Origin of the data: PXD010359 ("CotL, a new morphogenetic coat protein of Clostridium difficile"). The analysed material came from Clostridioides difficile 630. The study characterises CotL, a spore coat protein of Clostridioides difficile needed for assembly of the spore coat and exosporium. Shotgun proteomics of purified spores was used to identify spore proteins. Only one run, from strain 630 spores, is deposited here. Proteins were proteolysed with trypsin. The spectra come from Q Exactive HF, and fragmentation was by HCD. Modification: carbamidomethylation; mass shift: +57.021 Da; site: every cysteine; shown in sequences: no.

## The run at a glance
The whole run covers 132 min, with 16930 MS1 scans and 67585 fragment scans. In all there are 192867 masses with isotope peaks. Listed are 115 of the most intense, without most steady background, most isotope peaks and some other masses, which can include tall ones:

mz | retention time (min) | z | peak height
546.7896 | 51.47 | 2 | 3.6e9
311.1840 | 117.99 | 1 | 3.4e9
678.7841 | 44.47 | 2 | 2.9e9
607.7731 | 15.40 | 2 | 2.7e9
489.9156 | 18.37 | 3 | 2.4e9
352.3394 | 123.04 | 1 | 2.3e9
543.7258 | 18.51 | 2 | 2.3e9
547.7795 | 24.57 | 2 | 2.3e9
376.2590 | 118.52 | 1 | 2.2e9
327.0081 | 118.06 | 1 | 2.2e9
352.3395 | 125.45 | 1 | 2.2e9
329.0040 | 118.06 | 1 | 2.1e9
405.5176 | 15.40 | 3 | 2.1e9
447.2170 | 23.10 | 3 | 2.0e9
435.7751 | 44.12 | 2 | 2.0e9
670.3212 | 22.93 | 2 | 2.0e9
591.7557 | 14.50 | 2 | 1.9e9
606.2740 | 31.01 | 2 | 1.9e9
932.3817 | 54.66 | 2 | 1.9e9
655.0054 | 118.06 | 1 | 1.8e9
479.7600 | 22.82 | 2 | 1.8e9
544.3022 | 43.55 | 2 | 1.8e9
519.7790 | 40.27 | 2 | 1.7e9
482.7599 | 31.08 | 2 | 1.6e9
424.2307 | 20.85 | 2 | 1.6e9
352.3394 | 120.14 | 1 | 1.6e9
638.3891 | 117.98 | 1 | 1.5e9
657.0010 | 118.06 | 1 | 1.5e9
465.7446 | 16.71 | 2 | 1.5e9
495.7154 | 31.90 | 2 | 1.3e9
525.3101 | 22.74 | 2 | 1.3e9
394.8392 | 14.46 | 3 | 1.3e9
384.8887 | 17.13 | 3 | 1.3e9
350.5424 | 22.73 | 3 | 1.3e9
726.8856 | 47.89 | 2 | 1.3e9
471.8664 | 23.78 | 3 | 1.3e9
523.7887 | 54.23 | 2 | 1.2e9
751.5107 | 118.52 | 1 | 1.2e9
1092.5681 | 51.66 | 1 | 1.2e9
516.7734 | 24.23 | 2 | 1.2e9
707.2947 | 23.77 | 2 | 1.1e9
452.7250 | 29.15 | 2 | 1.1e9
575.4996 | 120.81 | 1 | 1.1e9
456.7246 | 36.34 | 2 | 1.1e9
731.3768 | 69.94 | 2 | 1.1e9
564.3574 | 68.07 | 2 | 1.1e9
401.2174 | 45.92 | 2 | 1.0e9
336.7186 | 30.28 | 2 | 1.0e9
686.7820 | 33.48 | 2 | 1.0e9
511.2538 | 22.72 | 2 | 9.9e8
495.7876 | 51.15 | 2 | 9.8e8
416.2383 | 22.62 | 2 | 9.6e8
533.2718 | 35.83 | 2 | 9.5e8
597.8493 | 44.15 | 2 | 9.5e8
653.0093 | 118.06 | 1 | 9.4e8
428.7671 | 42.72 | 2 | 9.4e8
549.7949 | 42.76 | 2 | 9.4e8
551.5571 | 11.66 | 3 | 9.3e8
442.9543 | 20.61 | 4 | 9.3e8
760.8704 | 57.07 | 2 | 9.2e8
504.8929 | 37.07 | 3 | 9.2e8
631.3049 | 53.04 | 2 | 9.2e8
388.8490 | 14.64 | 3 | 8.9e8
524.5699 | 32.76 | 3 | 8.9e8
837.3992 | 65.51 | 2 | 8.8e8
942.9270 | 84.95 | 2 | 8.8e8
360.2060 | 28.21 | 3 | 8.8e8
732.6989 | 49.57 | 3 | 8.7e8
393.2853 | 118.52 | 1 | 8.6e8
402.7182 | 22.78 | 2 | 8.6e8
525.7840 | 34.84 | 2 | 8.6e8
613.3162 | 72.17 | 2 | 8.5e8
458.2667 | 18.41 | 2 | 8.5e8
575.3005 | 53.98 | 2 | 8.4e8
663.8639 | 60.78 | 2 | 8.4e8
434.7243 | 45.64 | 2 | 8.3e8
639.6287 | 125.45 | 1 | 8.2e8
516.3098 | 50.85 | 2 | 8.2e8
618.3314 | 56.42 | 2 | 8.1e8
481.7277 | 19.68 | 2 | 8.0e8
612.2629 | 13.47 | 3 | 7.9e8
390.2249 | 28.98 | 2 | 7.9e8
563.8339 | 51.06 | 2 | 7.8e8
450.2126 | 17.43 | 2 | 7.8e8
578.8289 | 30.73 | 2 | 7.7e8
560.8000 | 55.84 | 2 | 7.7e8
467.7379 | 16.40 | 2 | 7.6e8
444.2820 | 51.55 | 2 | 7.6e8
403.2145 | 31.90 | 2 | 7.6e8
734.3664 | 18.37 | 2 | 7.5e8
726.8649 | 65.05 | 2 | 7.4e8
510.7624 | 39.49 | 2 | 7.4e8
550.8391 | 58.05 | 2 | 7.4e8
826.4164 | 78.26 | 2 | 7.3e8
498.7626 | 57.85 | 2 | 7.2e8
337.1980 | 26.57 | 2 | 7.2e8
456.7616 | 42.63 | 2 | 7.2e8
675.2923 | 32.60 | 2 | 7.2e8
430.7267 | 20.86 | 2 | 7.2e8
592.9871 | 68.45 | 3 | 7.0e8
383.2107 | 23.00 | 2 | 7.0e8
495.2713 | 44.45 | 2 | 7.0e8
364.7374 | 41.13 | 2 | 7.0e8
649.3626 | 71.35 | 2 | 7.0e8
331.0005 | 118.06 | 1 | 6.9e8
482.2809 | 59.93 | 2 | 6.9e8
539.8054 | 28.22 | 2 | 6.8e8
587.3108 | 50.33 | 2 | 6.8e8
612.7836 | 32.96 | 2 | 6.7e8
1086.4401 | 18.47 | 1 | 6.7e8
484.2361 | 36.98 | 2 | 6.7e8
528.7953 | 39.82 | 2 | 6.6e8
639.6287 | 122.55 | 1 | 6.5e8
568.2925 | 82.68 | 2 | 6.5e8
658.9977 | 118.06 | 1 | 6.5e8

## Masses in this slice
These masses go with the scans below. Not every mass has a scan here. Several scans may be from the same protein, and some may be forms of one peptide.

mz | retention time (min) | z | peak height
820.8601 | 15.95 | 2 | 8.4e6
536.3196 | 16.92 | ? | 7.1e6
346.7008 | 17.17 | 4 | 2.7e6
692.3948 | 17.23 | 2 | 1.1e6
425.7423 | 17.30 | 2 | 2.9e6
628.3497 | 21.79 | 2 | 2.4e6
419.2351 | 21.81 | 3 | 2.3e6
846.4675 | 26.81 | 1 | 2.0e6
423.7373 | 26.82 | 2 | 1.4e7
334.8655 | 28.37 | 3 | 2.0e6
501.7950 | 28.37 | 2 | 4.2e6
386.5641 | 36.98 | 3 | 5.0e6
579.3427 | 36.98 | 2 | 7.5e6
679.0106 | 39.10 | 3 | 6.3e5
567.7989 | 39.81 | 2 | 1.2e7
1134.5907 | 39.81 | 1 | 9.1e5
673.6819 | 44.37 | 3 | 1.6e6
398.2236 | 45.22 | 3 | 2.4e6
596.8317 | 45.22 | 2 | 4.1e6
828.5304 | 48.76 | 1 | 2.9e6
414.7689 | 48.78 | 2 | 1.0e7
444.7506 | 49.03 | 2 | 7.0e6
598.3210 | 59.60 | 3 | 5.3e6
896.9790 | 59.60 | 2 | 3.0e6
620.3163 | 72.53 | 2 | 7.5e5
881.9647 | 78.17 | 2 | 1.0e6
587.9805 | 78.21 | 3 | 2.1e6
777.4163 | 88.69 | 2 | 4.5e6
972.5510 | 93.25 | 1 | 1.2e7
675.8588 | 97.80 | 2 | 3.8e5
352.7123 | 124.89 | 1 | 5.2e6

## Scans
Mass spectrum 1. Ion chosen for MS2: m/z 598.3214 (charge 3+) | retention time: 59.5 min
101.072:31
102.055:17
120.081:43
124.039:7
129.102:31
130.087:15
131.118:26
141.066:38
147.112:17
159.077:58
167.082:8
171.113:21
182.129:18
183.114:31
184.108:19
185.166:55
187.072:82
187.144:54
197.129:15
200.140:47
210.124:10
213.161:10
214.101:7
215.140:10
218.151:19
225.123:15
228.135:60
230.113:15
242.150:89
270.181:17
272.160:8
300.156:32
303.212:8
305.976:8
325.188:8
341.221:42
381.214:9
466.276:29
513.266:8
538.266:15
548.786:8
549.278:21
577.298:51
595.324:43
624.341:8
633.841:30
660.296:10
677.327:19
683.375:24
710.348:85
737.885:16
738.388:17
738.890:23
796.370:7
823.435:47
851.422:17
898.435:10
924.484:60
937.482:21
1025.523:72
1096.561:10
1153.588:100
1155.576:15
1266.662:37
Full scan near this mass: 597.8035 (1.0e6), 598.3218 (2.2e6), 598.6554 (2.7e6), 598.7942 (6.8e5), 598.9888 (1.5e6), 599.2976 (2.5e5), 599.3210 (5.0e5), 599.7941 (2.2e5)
Identified fragments:
101.07 → immonium Q
102.06 → immonium E
129.10 → y1-18
130.09 → y1-17
147.11 → y1
159.08 → a2
171.11 → internal-IG
185.17 → internal-VI-28
187.07 → b2
187.14 → internal-TI-28
197.13 → internal-TI-18
200.14 → internal-QV-28
213.16 → internal-VI
215.14 → internal-TI
228.14 → internal-QV
230.11 → internal-GAT
242.15 → internal-IQ
270.18 → internal-VIG
272.16 → a3
300.16 → b3
303.21 → y2
341.22 → internal-IQV
466.28 → y3
513.27 → y8(2+)
548.79 → y9(2+)
577.30 → y10(2+)
595.32 → y4
633.84 → y11(2+)
683.38 → y12(2+)
710.35 → y5
738.39 → y13-18(2+)
738.89 → y13-17(2+)
823.44 → y6
924.48 → y7
1025.52 → y8
1096.56 → y9
1153.59 → y10
1266.66 → y11
Ranking:
1. GEIQVIGATTIDEYRK: very strong

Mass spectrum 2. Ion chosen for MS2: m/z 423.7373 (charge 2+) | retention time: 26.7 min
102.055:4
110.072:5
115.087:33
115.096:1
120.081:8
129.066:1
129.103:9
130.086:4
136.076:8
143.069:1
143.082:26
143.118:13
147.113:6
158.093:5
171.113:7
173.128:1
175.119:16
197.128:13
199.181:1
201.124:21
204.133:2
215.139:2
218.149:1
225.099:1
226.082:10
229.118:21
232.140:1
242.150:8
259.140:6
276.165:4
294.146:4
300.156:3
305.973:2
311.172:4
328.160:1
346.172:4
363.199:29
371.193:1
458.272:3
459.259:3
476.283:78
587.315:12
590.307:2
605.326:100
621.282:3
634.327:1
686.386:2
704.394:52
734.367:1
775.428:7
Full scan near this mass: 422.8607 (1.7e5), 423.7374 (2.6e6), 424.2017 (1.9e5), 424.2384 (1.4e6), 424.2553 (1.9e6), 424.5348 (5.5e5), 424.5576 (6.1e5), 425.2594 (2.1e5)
Identified fragments:
102.06 → immonium E
115.09 → a2
143.08 → b2
143.12 → internal-AV-28
158.09 → y1-17
171.11 → internal-AV
173.13 → internal-LS-28
175.12 → y1
201.12 → internal-LS
229.12 → internal-VE
242.15 → b3
259.14 → y2-17
276.17 → y2
300.16 → internal-AVE
346.17 → y3-17
363.20 → y3
371.19 → b4
458.27 → y4-18
459.26 → y4-17
476.28 → y4
587.32 → y5-18
605.33 → y5
686.39 → y6-18
704.39 → y6
775.43 → y7
Ranking:
1. AAVELSTR: very strong

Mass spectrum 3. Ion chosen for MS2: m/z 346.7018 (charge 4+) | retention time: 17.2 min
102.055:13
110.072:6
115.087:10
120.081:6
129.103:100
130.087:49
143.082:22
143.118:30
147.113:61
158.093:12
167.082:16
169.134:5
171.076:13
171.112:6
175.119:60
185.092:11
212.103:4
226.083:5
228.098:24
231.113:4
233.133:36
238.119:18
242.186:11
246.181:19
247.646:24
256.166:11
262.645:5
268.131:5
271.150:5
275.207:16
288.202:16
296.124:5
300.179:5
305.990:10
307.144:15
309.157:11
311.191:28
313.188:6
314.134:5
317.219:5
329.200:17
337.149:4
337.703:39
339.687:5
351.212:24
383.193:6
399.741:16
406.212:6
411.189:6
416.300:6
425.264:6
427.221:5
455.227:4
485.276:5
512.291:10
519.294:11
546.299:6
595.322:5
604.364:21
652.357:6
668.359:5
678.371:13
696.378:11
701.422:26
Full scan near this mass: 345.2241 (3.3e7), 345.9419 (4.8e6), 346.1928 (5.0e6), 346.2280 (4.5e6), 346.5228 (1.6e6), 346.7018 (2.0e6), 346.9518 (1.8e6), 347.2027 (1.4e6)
Identified fragments:
102.06 → immonium E
129.10 → y1-18
130.09 → y1-17
147.11 → y1
242.19 → b2
275.21 → y2
296.12 → internal-PSE-18
314.13 → internal-PSE
351.21 → y6(2+)
383.19 → internal-TPPS
399.74 → y7(2+)
411.19 → internal-PPSE
427.22 → internal-PSEI
485.28 → b4
546.30 → b10-18(2+)
604.36 → y5
701.42 → y6
Ranking:
1. LKENTPPSEIKK: very strong

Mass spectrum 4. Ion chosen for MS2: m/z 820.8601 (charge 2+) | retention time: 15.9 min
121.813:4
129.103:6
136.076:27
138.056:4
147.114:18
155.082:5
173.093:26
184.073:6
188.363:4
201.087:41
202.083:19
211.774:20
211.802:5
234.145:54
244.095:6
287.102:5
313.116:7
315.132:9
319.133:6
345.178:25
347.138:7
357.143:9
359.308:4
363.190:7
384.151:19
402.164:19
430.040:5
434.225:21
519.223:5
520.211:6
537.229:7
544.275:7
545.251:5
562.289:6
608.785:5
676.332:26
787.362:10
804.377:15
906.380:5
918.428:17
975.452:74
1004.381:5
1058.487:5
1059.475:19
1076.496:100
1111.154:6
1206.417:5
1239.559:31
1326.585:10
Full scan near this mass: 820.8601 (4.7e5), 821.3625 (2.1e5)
Identified fragments:
129.10 → y1-18
136.08 → immonium Y
147.11 → y1
173.09 → a2
184.07 → internal-NS-18
201.09 → b2
202.08 → internal-NS
234.15 → y2
244.10 → internal-EN
315.13 → b3
345.18 → y3-18
363.19 → y3
384.15 → b4-18
402.16 → b4
434.23 → y4
544.28 → y5-18
545.25 → y5-17
562.29 → y5
676.33 → y6
787.36 → y7-17
804.38 → y7
918.43 → y8
975.45 → y9
1058.49 → y10-18
1059.48 → y10-17
1076.50 → y10
1239.56 → y11
1326.59 → y12
Ranking:
1. AENSYTGNQNQAESK: very strong

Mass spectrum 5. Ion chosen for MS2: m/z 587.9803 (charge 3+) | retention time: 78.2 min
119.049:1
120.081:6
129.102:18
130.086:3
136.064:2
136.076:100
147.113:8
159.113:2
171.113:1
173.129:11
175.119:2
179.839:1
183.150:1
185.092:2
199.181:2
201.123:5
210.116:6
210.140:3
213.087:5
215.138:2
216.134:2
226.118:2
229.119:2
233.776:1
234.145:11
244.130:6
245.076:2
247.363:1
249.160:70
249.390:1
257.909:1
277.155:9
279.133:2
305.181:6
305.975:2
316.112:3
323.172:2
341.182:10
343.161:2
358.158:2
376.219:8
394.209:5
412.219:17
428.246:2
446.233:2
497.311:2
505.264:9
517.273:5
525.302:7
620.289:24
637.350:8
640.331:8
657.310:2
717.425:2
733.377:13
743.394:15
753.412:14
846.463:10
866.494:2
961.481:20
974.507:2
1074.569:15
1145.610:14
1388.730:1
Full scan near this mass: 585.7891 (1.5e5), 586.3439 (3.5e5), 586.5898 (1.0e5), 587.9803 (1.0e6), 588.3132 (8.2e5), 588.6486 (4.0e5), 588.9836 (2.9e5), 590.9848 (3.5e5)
Identified fragments:
129.10 → y1-18
130.09 → y1-17
136.08 → immonium Y
147.11 → y1
185.09 → internal-PD-28
201.12 → internal-ID-28
213.09 → internal-PD
216.13 → y2-18
229.12 → internal-ID
234.15 → y2
244.13 → y5-18(2+)
245.08 → internal-DE
249.16 → a2
277.16 → b2
305.18 → y3
316.11 → internal-DEA
341.18 → internal-PDK
376.22 → y4
412.22 → internal-PDKA
505.26 → y5
525.30 → internal-PDKAI
620.29 → y6
637.35 → y12(2+)
640.33 → internal-PDKAID
733.38 → y7
743.39 → y14(2+)
846.46 → y8
961.48 → y9
1074.57 → y10
1145.61 → y11
1388.73 → y13
Ranking:
1. YLPDKAIDLIDEAASK: very strong

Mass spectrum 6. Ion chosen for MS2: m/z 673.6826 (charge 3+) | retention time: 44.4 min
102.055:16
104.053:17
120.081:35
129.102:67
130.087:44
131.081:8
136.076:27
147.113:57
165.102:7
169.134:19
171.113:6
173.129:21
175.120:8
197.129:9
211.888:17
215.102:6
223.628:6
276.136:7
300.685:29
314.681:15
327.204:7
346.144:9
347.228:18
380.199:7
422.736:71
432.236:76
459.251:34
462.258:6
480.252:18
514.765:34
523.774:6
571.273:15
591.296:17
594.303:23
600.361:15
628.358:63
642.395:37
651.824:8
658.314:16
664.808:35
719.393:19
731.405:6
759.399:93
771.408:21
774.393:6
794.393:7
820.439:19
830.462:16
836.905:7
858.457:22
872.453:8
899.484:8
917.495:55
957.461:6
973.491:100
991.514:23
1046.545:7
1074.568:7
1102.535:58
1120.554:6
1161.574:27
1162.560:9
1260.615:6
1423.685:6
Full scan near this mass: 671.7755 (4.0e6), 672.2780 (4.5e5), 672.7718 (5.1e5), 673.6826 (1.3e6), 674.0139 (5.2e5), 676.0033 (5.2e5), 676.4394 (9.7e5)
Identified fragments:
102.06 → immonium E
104.05 → immonium M
120.08 → immonium F
129.10 → y1-18
130.09 → y1-17
147.11 → y1
169.13 → internal-PV-28
197.13 → internal-PV
215.10 → internal-VD
276.14 → internal-FQ
314.68 → b5(2+)
327.20 → internal-PTK
346.14 → internal-MVD
347.23 → y3
380.20 → b6(2+)
432.24 → b3
459.25 → y8(2+)
462.26 → y4
514.77 → y9-18(2+)
523.77 → y9(2+)
571.27 → internal-PTKED
591.30 → y5
600.36 → a5
628.36 → b5
719.39 → y6
731.41 → a6
759.40 → b6
794.39 → y14(2+)
820.44 → y7
836.91 → b14(2+)
858.46 → b7
899.48 → y8-18
917.50 → y8
973.49 → b8
1046.55 → y9
1102.54 → b9
1161.57 → y10
1260.62 → y11
Ranking:
1. RFQPVMVDEPTKEDSIK: strong

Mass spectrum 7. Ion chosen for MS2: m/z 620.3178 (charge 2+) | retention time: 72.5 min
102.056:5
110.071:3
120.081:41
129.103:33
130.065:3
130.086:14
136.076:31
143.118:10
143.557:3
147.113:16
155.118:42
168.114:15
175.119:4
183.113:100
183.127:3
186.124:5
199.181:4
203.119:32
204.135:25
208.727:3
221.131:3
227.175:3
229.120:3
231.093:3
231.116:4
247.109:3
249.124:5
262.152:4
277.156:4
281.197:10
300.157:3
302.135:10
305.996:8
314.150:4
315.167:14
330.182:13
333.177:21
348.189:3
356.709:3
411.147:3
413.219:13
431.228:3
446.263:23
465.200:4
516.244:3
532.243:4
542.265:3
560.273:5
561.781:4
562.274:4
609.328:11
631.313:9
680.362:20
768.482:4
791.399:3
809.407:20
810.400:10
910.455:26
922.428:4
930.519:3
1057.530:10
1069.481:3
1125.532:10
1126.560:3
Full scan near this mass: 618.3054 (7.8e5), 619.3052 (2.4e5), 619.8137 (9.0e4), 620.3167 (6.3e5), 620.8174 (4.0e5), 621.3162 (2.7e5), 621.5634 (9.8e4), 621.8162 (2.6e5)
Identified fragments:
102.06 → immonium E
120.08 → immonium F
129.10 → y1-18
130.09 → y1-17
136.08 → immonium Y
147.11 → y1
155.12 → a2
183.11 → b2
186.12 → y2-18
204.14 → y2
221.13 → internal-FT-28
231.12 → internal-FT-18
249.12 → internal-FT
277.16 → internal-YL
300.16 → internal-LEG
302.14 → internal-TEA
315.17 → y3-18
330.18 → b3
333.18 → y3
413.22 → b4-18
431.23 → b4
446.26 → y4
465.20 → internal-TEAY
542.27 → b5-18
560.27 → b5
609.33 → y5
631.31 → b6
680.36 → y6
791.40 → y7-18
809.41 → y7
910.46 → y8
1057.53 → y9
Ranking:
1. (+26.02)-VGFTEAYLEGK: strong

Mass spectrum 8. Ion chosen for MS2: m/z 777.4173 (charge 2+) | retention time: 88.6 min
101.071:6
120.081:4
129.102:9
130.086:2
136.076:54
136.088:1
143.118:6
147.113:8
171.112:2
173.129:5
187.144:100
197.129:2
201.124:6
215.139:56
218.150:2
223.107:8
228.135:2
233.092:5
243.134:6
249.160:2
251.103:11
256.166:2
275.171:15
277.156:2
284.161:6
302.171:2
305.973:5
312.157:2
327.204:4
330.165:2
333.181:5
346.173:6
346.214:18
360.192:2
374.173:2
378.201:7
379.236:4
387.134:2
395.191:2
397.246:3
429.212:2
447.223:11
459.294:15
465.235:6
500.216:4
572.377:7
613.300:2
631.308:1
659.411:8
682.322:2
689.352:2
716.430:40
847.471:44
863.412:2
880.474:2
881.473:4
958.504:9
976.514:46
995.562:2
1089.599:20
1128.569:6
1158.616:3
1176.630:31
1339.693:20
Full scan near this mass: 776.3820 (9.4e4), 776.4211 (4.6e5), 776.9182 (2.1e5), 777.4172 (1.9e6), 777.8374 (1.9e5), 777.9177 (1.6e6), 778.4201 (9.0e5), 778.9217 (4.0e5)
Identified fragments:
129.10 → y1-18
130.09 → y1-17
136.08 → immonium Y
147.11 → y1
187.14 → a2
197.13 → b2-18
201.12 → y2-17
215.14 → b2
218.15 → y2
223.11 → internal-YS-28
233.09 → internal-YS-18
243.13 → internal-LE
249.16 → internal-LY-28
251.10 → internal-YS
275.17 → y3
277.16 → internal-LY
312.16 → internal-SLE-18
330.17 → internal-SLE
360.19 → b3-18
374.17 → internal-LEM
378.20 → b3
447.22 → b4-18
459.29 → y5
465.24 → b4
572.38 → y6
659.41 → y7
689.35 → b6-18
716.43 → y8
847.47 → y9
958.50 → y10-18
976.51 → y10
1089.60 → y11
1158.62 → y12-18
1176.63 → y12
1339.69 → y13
Ranking:
1. TLYSLEMGSLLAGAK: very strong

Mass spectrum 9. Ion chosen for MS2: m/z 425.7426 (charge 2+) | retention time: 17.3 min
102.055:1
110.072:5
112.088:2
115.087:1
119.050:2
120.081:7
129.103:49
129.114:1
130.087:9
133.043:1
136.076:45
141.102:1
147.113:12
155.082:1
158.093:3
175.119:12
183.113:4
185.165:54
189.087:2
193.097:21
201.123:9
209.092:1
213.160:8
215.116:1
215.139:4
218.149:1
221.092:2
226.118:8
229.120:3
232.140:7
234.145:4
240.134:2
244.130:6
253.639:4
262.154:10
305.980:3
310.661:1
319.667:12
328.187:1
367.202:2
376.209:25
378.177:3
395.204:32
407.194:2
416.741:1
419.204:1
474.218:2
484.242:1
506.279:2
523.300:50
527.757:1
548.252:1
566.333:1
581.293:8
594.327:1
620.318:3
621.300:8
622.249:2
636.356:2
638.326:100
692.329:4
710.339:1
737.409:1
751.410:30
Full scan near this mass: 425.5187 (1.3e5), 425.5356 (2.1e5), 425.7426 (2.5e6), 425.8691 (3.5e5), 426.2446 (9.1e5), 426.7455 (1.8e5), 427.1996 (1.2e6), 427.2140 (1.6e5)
Identified fragments:
112.09 → immonium R-17
129.11 → immonium R
136.08 → immonium Y
158.09 → y1-17
175.12 → y1
185.17 → a2
193.10 → internal-YG-28
201.12 → internal-LD-28
213.16 → b2
215.12 → y2-17
221.09 → internal-YG
229.12 → internal-LD
232.14 → y2
244.13 → internal-DK
253.64 → y4-17(2+)
262.15 → y4(2+)
310.66 → y5-18(2+)
319.67 → y5(2+)
328.19 → b3
367.20 → y6-18(2+)
376.21 → y6(2+)
378.18 → y3-17
395.20 → y3
407.19 → internal-DKY
416.74 → precursor-18(2+)
523.30 → y4
620.32 → y5-18
621.30 → y5-17
638.33 → y5
751.41 → y6
Ranking:
1. VLDKYGR: very strong

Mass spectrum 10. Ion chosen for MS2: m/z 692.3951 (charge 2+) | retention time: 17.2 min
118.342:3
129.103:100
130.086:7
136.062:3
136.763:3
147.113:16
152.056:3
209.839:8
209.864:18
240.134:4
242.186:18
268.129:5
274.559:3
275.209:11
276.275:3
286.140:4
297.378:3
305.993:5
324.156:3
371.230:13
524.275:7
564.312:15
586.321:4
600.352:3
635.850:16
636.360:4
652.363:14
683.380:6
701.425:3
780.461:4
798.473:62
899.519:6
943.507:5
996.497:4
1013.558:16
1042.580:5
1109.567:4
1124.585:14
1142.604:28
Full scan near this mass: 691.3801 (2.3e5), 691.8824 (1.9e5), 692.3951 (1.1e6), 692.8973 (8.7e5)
The same neutral mass as scan 3, in a different charge state and at about the same time. Shared peaks include scan 3's b2, y1, y2 and y6.
Identified fragments:
129.10 → y1-18
130.09 → y1-17
147.11 → y1
242.19 → b2
275.21 → y2
371.23 → b3
524.28 → internal-PPSEI
586.32 → b5
635.85 → y11(2+)
652.36 → internal-PPSEIK
683.38 → b6
701.43 → y6
780.46 → y7-18
798.47 → y7
899.52 → y8
996.50 → b9
1013.56 → y9
1109.57 → b10
1124.59 → y10-18
1142.60 → y10
Ranking:
1. LKENTPPSEIKK: very strong

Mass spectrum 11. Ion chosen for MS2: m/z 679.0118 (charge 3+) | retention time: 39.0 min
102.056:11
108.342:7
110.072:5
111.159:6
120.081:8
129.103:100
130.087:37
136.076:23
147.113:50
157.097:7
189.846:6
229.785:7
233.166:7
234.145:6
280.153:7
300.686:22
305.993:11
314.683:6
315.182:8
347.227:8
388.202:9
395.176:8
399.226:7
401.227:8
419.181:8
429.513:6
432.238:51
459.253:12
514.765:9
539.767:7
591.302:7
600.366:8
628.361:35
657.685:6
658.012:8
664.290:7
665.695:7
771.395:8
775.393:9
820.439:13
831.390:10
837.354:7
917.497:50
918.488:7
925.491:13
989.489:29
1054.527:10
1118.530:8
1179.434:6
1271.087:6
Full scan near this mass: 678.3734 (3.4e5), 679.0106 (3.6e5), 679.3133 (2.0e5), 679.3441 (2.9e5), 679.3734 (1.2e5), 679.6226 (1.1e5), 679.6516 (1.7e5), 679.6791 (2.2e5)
Compared with scan 6, the neutral mass is about 15.99 Da heavier. Shared peaks include that scan's b5, b5(2+), y1, y3, y5, y7, y8 and y8(2+). Moved by the same mass, divided by the ion's charge: that scan's b6 to 775.39, b6(2+) to 388.20, b8 to 989.49, b9 to 1118.53.
Identified fragments:
102.06 → immonium E
120.08 → immonium F
129.10 → y1-18
130.09 → y1-17
147.11 → y1
314.68 → b5(2+)
347.23 → y3
388.20 → b6(2+)
432.24 → b3
459.25 → y8(2+)
514.77 → y9-18(2+)
591.30 → y5
600.37 → a5
628.36 → b5
775.39 → b6
820.44 → y7
917.50 → y8
925.49 → b8-64
989.49 → b8
1118.53 → b9
Ranking:
1. RFQPVM(+15.99)VDEPTKEDSIK: very strong

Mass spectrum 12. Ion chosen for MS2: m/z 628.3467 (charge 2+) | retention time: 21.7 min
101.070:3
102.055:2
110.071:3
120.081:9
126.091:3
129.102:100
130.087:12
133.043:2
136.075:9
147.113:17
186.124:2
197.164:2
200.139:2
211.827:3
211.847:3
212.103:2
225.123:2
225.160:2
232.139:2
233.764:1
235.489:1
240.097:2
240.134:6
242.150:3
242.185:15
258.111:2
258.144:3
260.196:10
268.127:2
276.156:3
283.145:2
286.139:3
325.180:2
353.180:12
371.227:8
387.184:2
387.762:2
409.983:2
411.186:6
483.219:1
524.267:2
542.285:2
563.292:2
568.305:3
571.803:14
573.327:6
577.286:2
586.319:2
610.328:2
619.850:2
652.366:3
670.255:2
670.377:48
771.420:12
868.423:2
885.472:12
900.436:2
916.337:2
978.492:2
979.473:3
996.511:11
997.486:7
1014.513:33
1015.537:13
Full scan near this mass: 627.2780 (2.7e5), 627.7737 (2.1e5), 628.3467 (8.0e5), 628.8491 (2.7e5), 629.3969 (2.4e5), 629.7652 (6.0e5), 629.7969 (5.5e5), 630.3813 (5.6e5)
Compared with scan 10, this peptide measures about 128.10 Da lighter. Recurring here: scan 10's b2, b3, b5, b9 and y1. Moved by the same mass: that scan's y6 to 573.33 (y5 here), y7 to 670.38 (y6 here), y8 to 771.42 (y7 here), y9 to 885.47 (y8 here), y10 to 1014.51 (y9 here).
Identified fragments:
102.06 → immonium E
129.10 → y1-18
130.09 → y1-17
147.11 → y1
225.16 → b2-17
240.13 → internal-KE-18
242.19 → b2
258.14 → internal-KE
260.20 → y2
371.23 → b3
411.19 → internal-PPSE
524.27 → internal-PPSEI
563.29 → y10-17(2+)
568.31 → b5-18
571.80 → y10(2+)
573.33 → y5
586.32 → b5
652.37 → y6-18
670.38 → y6
771.42 → y7
885.47 → y8
978.49 → b9-18
979.47 → b9-17
996.51 → b9
997.49 → y9-17
1014.51 → y9
Ranking:
1. LKENTPPSEIK: very strong

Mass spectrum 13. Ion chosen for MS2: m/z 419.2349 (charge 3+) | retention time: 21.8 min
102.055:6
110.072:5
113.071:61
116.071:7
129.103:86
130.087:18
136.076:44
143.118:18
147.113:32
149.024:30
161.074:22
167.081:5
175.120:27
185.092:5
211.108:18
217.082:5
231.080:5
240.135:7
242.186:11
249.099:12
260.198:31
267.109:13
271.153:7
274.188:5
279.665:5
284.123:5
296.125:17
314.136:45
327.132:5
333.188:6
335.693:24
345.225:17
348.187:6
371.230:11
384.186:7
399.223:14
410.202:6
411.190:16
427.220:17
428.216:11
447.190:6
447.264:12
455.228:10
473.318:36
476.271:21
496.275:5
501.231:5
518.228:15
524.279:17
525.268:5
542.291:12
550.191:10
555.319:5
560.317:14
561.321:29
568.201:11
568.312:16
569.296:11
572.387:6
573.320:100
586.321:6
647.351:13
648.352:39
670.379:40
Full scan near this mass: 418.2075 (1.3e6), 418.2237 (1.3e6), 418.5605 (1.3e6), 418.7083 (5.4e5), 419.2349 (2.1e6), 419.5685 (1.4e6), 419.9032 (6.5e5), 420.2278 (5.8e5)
Same neutral mass as scan 12, in a different charge state and at about the same time. Shared peaks include that scan's b2, b3, b5, y1, y2, y5 and y6.
Identified fragments:
102.06 → immonium E
129.10 → y1-18
130.09 → y1-17
147.11 → y1
242.19 → b2
260.20 → y2
296.13 → internal-PSE-18
314.14 → internal-PSE
333.19 → b6-18(2+)
335.69 → y6(2+)
371.23 → b3
410.20 → internal-NTPP
411.19 → internal-PPSE
427.22 → internal-PSEI
476.27 → y4
555.32 → y5-18
568.31 → b5-18
569.30 → b5-17
573.32 → y5
586.32 → b5
670.38 → y6
Ranking:
1. LKENTPPSEIK: very strong

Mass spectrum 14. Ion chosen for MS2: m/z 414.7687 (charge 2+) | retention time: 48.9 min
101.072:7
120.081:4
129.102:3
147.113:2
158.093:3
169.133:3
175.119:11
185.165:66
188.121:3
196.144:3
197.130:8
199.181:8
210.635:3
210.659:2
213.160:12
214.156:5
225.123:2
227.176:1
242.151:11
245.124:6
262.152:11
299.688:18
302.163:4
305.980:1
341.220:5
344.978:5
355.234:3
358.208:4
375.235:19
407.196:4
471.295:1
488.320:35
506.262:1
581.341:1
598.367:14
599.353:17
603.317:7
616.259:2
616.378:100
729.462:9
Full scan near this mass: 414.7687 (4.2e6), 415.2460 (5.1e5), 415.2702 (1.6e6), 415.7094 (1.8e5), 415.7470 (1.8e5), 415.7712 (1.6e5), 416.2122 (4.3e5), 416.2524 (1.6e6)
Identified fragments:
101.07 → immonium Q
158.09 → y1-17
175.12 → y1
185.17 → a2
199.18 → internal-IL-28
213.16 → b2
214.16 → internal-IQ-28
227.18 → internal-IL
242.15 → internal-IQ
245.12 → y2-17
262.15 → y2
299.69 → y5-18(2+)
341.22 → b3
355.23 → internal-IQI
358.21 → y3-17
375.24 → y3
471.30 → y4-17
488.32 → y4
598.37 → y5-18
599.35 → y5-17
616.38 → y5
729.46 → y6
Ranking:
1. VIQILSR: very strong

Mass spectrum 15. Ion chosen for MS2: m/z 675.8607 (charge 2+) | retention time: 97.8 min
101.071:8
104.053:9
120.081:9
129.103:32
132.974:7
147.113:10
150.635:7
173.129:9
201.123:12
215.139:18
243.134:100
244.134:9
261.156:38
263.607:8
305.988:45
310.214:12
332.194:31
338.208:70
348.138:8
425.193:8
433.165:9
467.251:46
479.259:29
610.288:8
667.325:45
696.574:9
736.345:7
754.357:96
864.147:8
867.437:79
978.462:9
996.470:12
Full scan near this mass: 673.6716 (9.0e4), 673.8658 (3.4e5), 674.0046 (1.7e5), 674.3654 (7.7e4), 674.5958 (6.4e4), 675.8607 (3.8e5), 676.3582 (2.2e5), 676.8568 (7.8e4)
Identified fragments:
101.07 → a1
104.05 → immonium M
120.08 → immonium F
129.10 → y1-18
147.11 → y1
173.13 → internal-LS-28
201.12 → internal-LS
215.14 → internal-LE-28
243.13 → internal-LE
261.16 → y2
332.19 → y3
338.21 → b3-17
467.25 → b4-17
479.26 → y4
667.33 → y6
736.35 → y7-18
754.36 → y7
867.44 → y8
978.46 → y9-18
996.47 → y9
Ranking:
1. QILELSGMFANK: very strong

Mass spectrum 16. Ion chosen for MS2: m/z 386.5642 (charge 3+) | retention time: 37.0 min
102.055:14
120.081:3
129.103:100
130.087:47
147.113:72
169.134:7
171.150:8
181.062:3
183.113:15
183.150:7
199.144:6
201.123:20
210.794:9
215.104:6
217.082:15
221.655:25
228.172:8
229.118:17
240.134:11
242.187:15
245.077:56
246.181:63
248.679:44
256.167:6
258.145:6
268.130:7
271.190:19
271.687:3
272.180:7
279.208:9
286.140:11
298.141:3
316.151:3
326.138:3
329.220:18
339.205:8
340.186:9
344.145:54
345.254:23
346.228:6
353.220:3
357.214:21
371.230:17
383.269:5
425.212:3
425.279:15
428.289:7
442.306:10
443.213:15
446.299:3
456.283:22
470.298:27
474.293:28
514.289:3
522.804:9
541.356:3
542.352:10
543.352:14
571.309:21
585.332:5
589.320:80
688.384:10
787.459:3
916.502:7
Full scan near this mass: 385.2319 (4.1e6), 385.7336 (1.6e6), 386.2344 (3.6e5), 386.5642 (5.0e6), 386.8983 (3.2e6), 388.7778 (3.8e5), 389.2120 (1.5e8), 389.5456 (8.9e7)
Identified fragments:
102.06 → immonium E
129.10 → y1-18
130.09 → y1-17
147.11 → y1
171.15 → internal-VV-28
199.14 → internal-VV
201.12 → internal-EV-28
215.10 → internal-VD
217.08 → internal-DE-28
228.17 → y2-18
229.12 → internal-EV
240.13 → internal-KE-18
242.19 → b2
245.08 → internal-DE
246.18 → y2
258.15 → internal-KE
326.14 → internal-VDE-18
339.21 → internal-KEV-18
344.15 → internal-VDE
345.25 → y3
353.22 → b3-18
357.21 → internal-KEV
371.23 → b3
442.31 → a4
443.21 → internal-EVVD
456.28 → y4-18
470.30 → b4
474.29 → y4
514.29 → y9-17(2+)
522.80 → y9(2+)
571.31 → y5-18
589.32 → y5
688.38 → y6
787.46 → y7
916.50 → y8
Ranking:
1. IKEVVDEVVK: very strong

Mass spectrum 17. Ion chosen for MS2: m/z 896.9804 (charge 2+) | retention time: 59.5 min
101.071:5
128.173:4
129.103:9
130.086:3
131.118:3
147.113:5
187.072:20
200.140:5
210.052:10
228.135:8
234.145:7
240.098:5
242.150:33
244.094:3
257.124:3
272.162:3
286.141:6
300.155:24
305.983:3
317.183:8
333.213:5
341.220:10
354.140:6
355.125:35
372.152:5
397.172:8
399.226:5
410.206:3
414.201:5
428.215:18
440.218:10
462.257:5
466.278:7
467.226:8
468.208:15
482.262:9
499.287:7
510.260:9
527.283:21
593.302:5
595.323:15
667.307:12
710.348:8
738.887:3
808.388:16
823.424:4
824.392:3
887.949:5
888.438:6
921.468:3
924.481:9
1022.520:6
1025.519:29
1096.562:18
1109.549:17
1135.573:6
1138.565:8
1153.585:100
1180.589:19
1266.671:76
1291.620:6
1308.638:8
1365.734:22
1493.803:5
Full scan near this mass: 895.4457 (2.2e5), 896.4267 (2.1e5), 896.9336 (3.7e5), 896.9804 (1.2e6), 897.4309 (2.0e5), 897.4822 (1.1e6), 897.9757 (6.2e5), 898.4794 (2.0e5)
Same neutral mass as scan 1, at another charge and at about the same time. Shared peaks include that scan's y4, y5, y6, y7, y8, y9, y10 and y11.
Identified fragments:
101.07 → immonium Q
129.10 → y1-18
130.09 → y1-17
147.11 → y1
187.07 → b2
200.14 → internal-QV-28
228.14 → internal-QV
242.15 → internal-IQ
272.16 → a3
300.16 → b3
341.22 → internal-IQV
410.21 → b4-18
428.22 → b4
466.28 → y3
499.29 → a5
510.26 → b5-17
527.28 → b5
595.32 → y4
710.35 → y5
738.89 → y13-17(2+)
823.42 → y6
924.48 → y7
1025.52 → y8
1096.56 → y9
1135.57 → y10-18
1153.59 → y10
1266.67 → y11
1365.73 → y12
1493.80 → y13
Ranking:
1. GEIQVIGATTIDEYRK: strong

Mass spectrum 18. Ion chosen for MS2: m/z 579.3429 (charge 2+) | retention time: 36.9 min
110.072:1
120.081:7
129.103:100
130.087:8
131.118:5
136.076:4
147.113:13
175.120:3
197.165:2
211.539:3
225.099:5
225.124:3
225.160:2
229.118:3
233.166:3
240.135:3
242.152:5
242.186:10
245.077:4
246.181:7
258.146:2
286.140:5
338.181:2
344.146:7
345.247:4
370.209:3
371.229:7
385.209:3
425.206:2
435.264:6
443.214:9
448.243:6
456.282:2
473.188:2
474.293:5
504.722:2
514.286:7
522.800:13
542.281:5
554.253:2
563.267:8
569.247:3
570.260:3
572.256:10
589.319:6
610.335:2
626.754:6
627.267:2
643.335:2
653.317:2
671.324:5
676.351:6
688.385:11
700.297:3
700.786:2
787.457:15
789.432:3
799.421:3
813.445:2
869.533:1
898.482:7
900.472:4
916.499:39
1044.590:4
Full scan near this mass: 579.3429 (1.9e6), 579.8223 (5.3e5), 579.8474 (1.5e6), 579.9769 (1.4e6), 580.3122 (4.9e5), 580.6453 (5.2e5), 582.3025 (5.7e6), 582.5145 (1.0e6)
The same neutral mass as scan 16, in a different charge state and at about the same time. Shared peaks include scan 16's y2, y3, y4, y5, y6, y7, y8 and y9(2+).
Identified fragments:
129.10 → y1-18
130.09 → y1-17
147.11 → y1
225.16 → b2-17
242.19 → b2
246.18 → y2
344.15 → internal-VDE
345.25 → y3
371.23 → b3
443.21 → internal-EVVD
448.24 → b8-17(2+)
456.28 → y4-18
474.29 → y4
514.29 → y9-17(2+)
522.80 → y9(2+)
589.32 → y5
688.39 → y6
787.46 → y7
898.48 → y8-18
916.50 → y8
1044.59 → y9
Ranking:
1. IKEVVDEVVK: very strong

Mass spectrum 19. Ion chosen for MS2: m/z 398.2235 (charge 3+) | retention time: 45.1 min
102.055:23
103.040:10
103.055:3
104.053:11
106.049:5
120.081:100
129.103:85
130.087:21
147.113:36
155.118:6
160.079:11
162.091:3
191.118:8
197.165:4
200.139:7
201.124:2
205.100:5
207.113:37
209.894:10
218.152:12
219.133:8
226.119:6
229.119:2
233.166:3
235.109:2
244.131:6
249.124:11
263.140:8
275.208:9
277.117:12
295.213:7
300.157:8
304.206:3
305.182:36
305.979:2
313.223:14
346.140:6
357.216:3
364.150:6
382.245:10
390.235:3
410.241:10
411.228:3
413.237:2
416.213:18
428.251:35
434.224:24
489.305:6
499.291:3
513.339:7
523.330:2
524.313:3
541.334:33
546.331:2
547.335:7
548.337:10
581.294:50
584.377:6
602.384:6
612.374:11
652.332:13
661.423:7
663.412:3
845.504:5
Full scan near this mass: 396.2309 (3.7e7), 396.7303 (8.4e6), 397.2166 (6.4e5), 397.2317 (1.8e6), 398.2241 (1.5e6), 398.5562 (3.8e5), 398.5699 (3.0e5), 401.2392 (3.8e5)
Identified fragments:
102.06 → immonium E
120.08 → immonium F
129.10 → y1-18
130.09 → y1-17
147.11 → y1
200.14 → b2
201.12 → y2-17
218.15 → y2
229.12 → internal-ID
249.12 → internal-FE-28
277.12 → internal-FE
295.21 → b3-18
300.16 → internal-AID
305.18 → y3
313.22 → b3
346.14 → internal-FES-18
364.15 → internal-FES
410.24 → b4-18
411.23 → b4-17
413.24 → internal-AIDL
416.21 → y4-18
428.25 → b4
434.22 → y4
513.34 → a5
523.33 → b5-18
524.31 → b5-17
541.33 → b5
581.29 → y5
584.38 → a6
612.37 → b6
652.33 → y6
Ranking:
1. KAIDLAFESAK: very strong

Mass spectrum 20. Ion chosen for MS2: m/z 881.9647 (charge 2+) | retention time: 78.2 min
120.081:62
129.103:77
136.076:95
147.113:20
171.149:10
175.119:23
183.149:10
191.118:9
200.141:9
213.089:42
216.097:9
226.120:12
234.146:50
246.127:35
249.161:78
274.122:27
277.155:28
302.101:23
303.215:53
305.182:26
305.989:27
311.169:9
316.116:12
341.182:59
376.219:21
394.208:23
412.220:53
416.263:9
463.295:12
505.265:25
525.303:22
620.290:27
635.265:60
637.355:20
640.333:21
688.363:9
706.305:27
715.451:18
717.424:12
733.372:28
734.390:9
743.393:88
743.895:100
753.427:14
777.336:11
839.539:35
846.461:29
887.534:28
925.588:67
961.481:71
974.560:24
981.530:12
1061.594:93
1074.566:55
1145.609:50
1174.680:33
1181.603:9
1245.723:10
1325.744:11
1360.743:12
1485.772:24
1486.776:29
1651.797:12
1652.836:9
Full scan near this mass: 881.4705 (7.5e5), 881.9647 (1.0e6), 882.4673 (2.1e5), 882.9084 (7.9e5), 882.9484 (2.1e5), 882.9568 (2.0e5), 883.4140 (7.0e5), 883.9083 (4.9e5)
Identified fragments:
129.10 → y1-18
136.08 → immonium Y
147.11 → y1
234.15 → y2
249.16 → a2
277.16 → b2
305.18 → y3
316.12 → internal-DEA
341.18 → internal-PDK
376.22 → y4
412.22 → internal-PDKA
505.27 → y5
525.30 → internal-PDKAI
620.29 → y6
637.36 → y12(2+)
640.33 → internal-PDKAID
688.36 → b6
733.37 → y7
734.39 → y14-18(2+)
743.39 → y14(2+)
743.90 → y14(2+) 13C
846.46 → y8
961.48 → y9
1074.57 → y10
1145.61 → y11
1485.77 → y14
1486.78 → y14 13C
Ranking:
1. YLPDKAIDLIDEAASK with an M+1 precursor: very strong

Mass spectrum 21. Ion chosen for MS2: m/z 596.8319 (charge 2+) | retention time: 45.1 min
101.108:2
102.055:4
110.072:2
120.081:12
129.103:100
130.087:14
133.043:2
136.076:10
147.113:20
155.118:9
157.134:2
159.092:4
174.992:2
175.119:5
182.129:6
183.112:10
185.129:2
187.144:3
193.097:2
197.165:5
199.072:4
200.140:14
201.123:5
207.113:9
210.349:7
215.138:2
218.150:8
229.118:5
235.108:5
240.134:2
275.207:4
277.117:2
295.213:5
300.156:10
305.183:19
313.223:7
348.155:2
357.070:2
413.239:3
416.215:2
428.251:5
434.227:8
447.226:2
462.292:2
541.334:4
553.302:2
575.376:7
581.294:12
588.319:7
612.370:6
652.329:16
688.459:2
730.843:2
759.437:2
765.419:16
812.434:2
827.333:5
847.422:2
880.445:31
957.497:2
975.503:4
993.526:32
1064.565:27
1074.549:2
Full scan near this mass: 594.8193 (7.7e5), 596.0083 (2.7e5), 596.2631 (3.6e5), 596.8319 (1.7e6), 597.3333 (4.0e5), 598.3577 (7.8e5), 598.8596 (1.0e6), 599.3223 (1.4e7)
The same neutral mass as scan 19, at another charge and at about the same time. Recurring here: that scan's b5, b6, y1, y2, y3, y4, y5 and y6.
Identified fragments:
101.11 → a1
102.06 → immonium E
120.08 → immonium F
129.10 → y1-18
130.09 → y1-17
147.11 → y1
157.13 → internal-AI-28
182.13 → b2-18
183.11 → b2-17
185.13 → internal-AI
200.14 → b2
201.12 → y2-17
218.15 → y2
229.12 → internal-ID
277.12 → internal-FE
295.21 → b3-18
300.16 → internal-AID
305.18 → y3
313.22 → b3
348.16 → internal-AFE
413.24 → internal-AIDL
416.22 → y4-18
428.25 → b4
434.23 → y4
447.23 → internal-DLAF
541.33 → b5
581.29 → y5
588.32 → precursor-17(2+)
612.37 → b6
652.33 → y6
759.44 → b7
765.42 → y7
880.45 → y8
957.50 → b9-18
975.50 → b9
993.53 → y9
1064.57 → y10
Ranking:
1. KAIDLAFESAK: very strong

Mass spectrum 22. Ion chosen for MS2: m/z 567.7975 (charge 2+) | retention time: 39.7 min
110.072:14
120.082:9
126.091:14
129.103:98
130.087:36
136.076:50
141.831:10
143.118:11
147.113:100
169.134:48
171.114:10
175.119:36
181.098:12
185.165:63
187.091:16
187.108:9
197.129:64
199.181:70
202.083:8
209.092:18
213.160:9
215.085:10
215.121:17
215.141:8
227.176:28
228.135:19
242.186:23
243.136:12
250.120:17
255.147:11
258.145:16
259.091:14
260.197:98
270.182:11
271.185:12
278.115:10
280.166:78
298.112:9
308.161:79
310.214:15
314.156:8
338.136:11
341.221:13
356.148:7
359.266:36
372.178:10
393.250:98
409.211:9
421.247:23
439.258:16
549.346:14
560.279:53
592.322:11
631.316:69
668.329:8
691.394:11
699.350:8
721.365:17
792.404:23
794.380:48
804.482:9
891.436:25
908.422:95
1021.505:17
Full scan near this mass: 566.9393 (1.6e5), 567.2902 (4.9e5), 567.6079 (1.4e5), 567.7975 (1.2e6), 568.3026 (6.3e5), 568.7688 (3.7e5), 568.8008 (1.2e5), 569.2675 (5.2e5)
Identified fragments:
136.08 → immonium Y
175.12 → y1
199.18 → a2
227.18 → b2
228.14 → internal-AGV
341.22 → b3
560.28 → y5
631.32 → y6
794.38 → y7
908.42 → y8
1021.51 → y9
Ranking:
1. ILNYAGVNDR: very strong

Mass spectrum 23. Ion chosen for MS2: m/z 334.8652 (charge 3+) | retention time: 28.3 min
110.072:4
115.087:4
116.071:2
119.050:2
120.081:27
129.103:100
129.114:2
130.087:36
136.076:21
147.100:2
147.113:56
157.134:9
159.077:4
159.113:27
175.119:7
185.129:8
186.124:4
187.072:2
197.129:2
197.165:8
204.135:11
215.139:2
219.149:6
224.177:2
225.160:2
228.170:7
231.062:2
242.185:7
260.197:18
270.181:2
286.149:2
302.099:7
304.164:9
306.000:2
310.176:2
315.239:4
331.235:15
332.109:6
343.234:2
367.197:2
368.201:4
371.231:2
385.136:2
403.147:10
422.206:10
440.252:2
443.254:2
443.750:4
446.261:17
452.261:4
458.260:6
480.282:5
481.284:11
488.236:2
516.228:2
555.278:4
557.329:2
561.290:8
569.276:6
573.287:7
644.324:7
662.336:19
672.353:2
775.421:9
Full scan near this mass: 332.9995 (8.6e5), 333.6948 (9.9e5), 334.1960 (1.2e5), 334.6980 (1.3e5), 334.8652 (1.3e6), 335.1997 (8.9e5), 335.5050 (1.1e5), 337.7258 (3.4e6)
Identified fragments:
129.10 → y1-18
130.09 → y1-17
147.11 → y1
228.17 → b2
242.19 → y2-18
260.20 → y2
302.10 → internal-DDA
331.24 → y3
332.11 → internal-TDD
343.23 → internal-KIT
403.15 → internal-TDDA
443.25 → y8-18(2+)
443.75 → y8-17(2+)
446.26 → y4
452.26 → y8(2+)
458.26 → internal-KITD
557.33 → b5
561.29 → y5
644.32 → y6-18
662.34 → y6
672.35 → b6
775.42 → y7
Ranking:
1. VKITDDAIK: very strong

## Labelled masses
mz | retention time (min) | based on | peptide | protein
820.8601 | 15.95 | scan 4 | AENSYTGNQNQAESK | clpC
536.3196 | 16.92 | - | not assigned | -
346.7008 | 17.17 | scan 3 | LKENTPPSEIKK | clpC
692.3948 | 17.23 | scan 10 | LKENTPPSEIKK | clpC
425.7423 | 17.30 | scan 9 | VLDKYGR | clpC
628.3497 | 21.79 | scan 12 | LKENTPPSEIK | clpC
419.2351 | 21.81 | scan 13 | LKENTPPSEIK | clpC
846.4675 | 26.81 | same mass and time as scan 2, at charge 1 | AAVELSTR | clpC
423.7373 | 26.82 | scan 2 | AAVELSTR | clpC
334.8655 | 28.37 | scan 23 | VKITDDAIK | clpC
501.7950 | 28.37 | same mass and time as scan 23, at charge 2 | VKITDDAIK | clpC
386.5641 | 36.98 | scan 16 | IKEVVDEVVK | clpC
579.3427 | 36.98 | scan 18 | IKEVVDEVVK | clpC
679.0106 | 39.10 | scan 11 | RFQPVM(+15.99)VDEPTKEDSIK | clpC
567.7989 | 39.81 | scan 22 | ILNYAGVNDR | clpC
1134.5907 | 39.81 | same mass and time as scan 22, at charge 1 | ILNYAGVNDR | clpC
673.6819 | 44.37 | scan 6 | RFQPVMVDEPTKEDSIK | clpC
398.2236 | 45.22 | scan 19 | KAIDLAFESAK | clpC
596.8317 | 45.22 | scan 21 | KAIDLAFESAK | clpC
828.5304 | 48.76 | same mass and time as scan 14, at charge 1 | VIQILSR | clpC
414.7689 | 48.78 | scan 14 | VIQILSR | clpC
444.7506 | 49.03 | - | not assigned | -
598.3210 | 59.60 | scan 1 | GEIQVIGATTIDEYRK | clpC
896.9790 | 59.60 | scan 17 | GEIQVIGATTIDEYRK | clpC
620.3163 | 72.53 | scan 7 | (+26.02)-VGFTEAYLEGK | clpC
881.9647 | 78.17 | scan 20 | YLPDKAIDLIDEAASK with an M+1 precursor | clpC
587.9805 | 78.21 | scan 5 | YLPDKAIDLIDEAASK | clpC
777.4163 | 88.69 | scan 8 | TLYSLEMGSLLAGAK | clpC
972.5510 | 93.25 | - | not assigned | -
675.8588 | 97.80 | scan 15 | QILELSGMFANK | clpC
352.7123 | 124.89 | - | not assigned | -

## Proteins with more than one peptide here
- Scans 1, 2, 3, 4, 5, 6, 7, 8, 9, 10, 11, 12, 13, 14, 15, 16, 17, 18, 19, 20, 21, 22 and 23: 16 peptides of Class III stress response-related ATPase, AAA+ superfamily (clpC, Q18CA9). These scans cover residues 12-22, 53-63, 86-97, 123-132, 152-173, 197-203, 243-257, 266-275, 313-328, 339-355, 370-386, 392-407 and 410-421 of its 815 residues.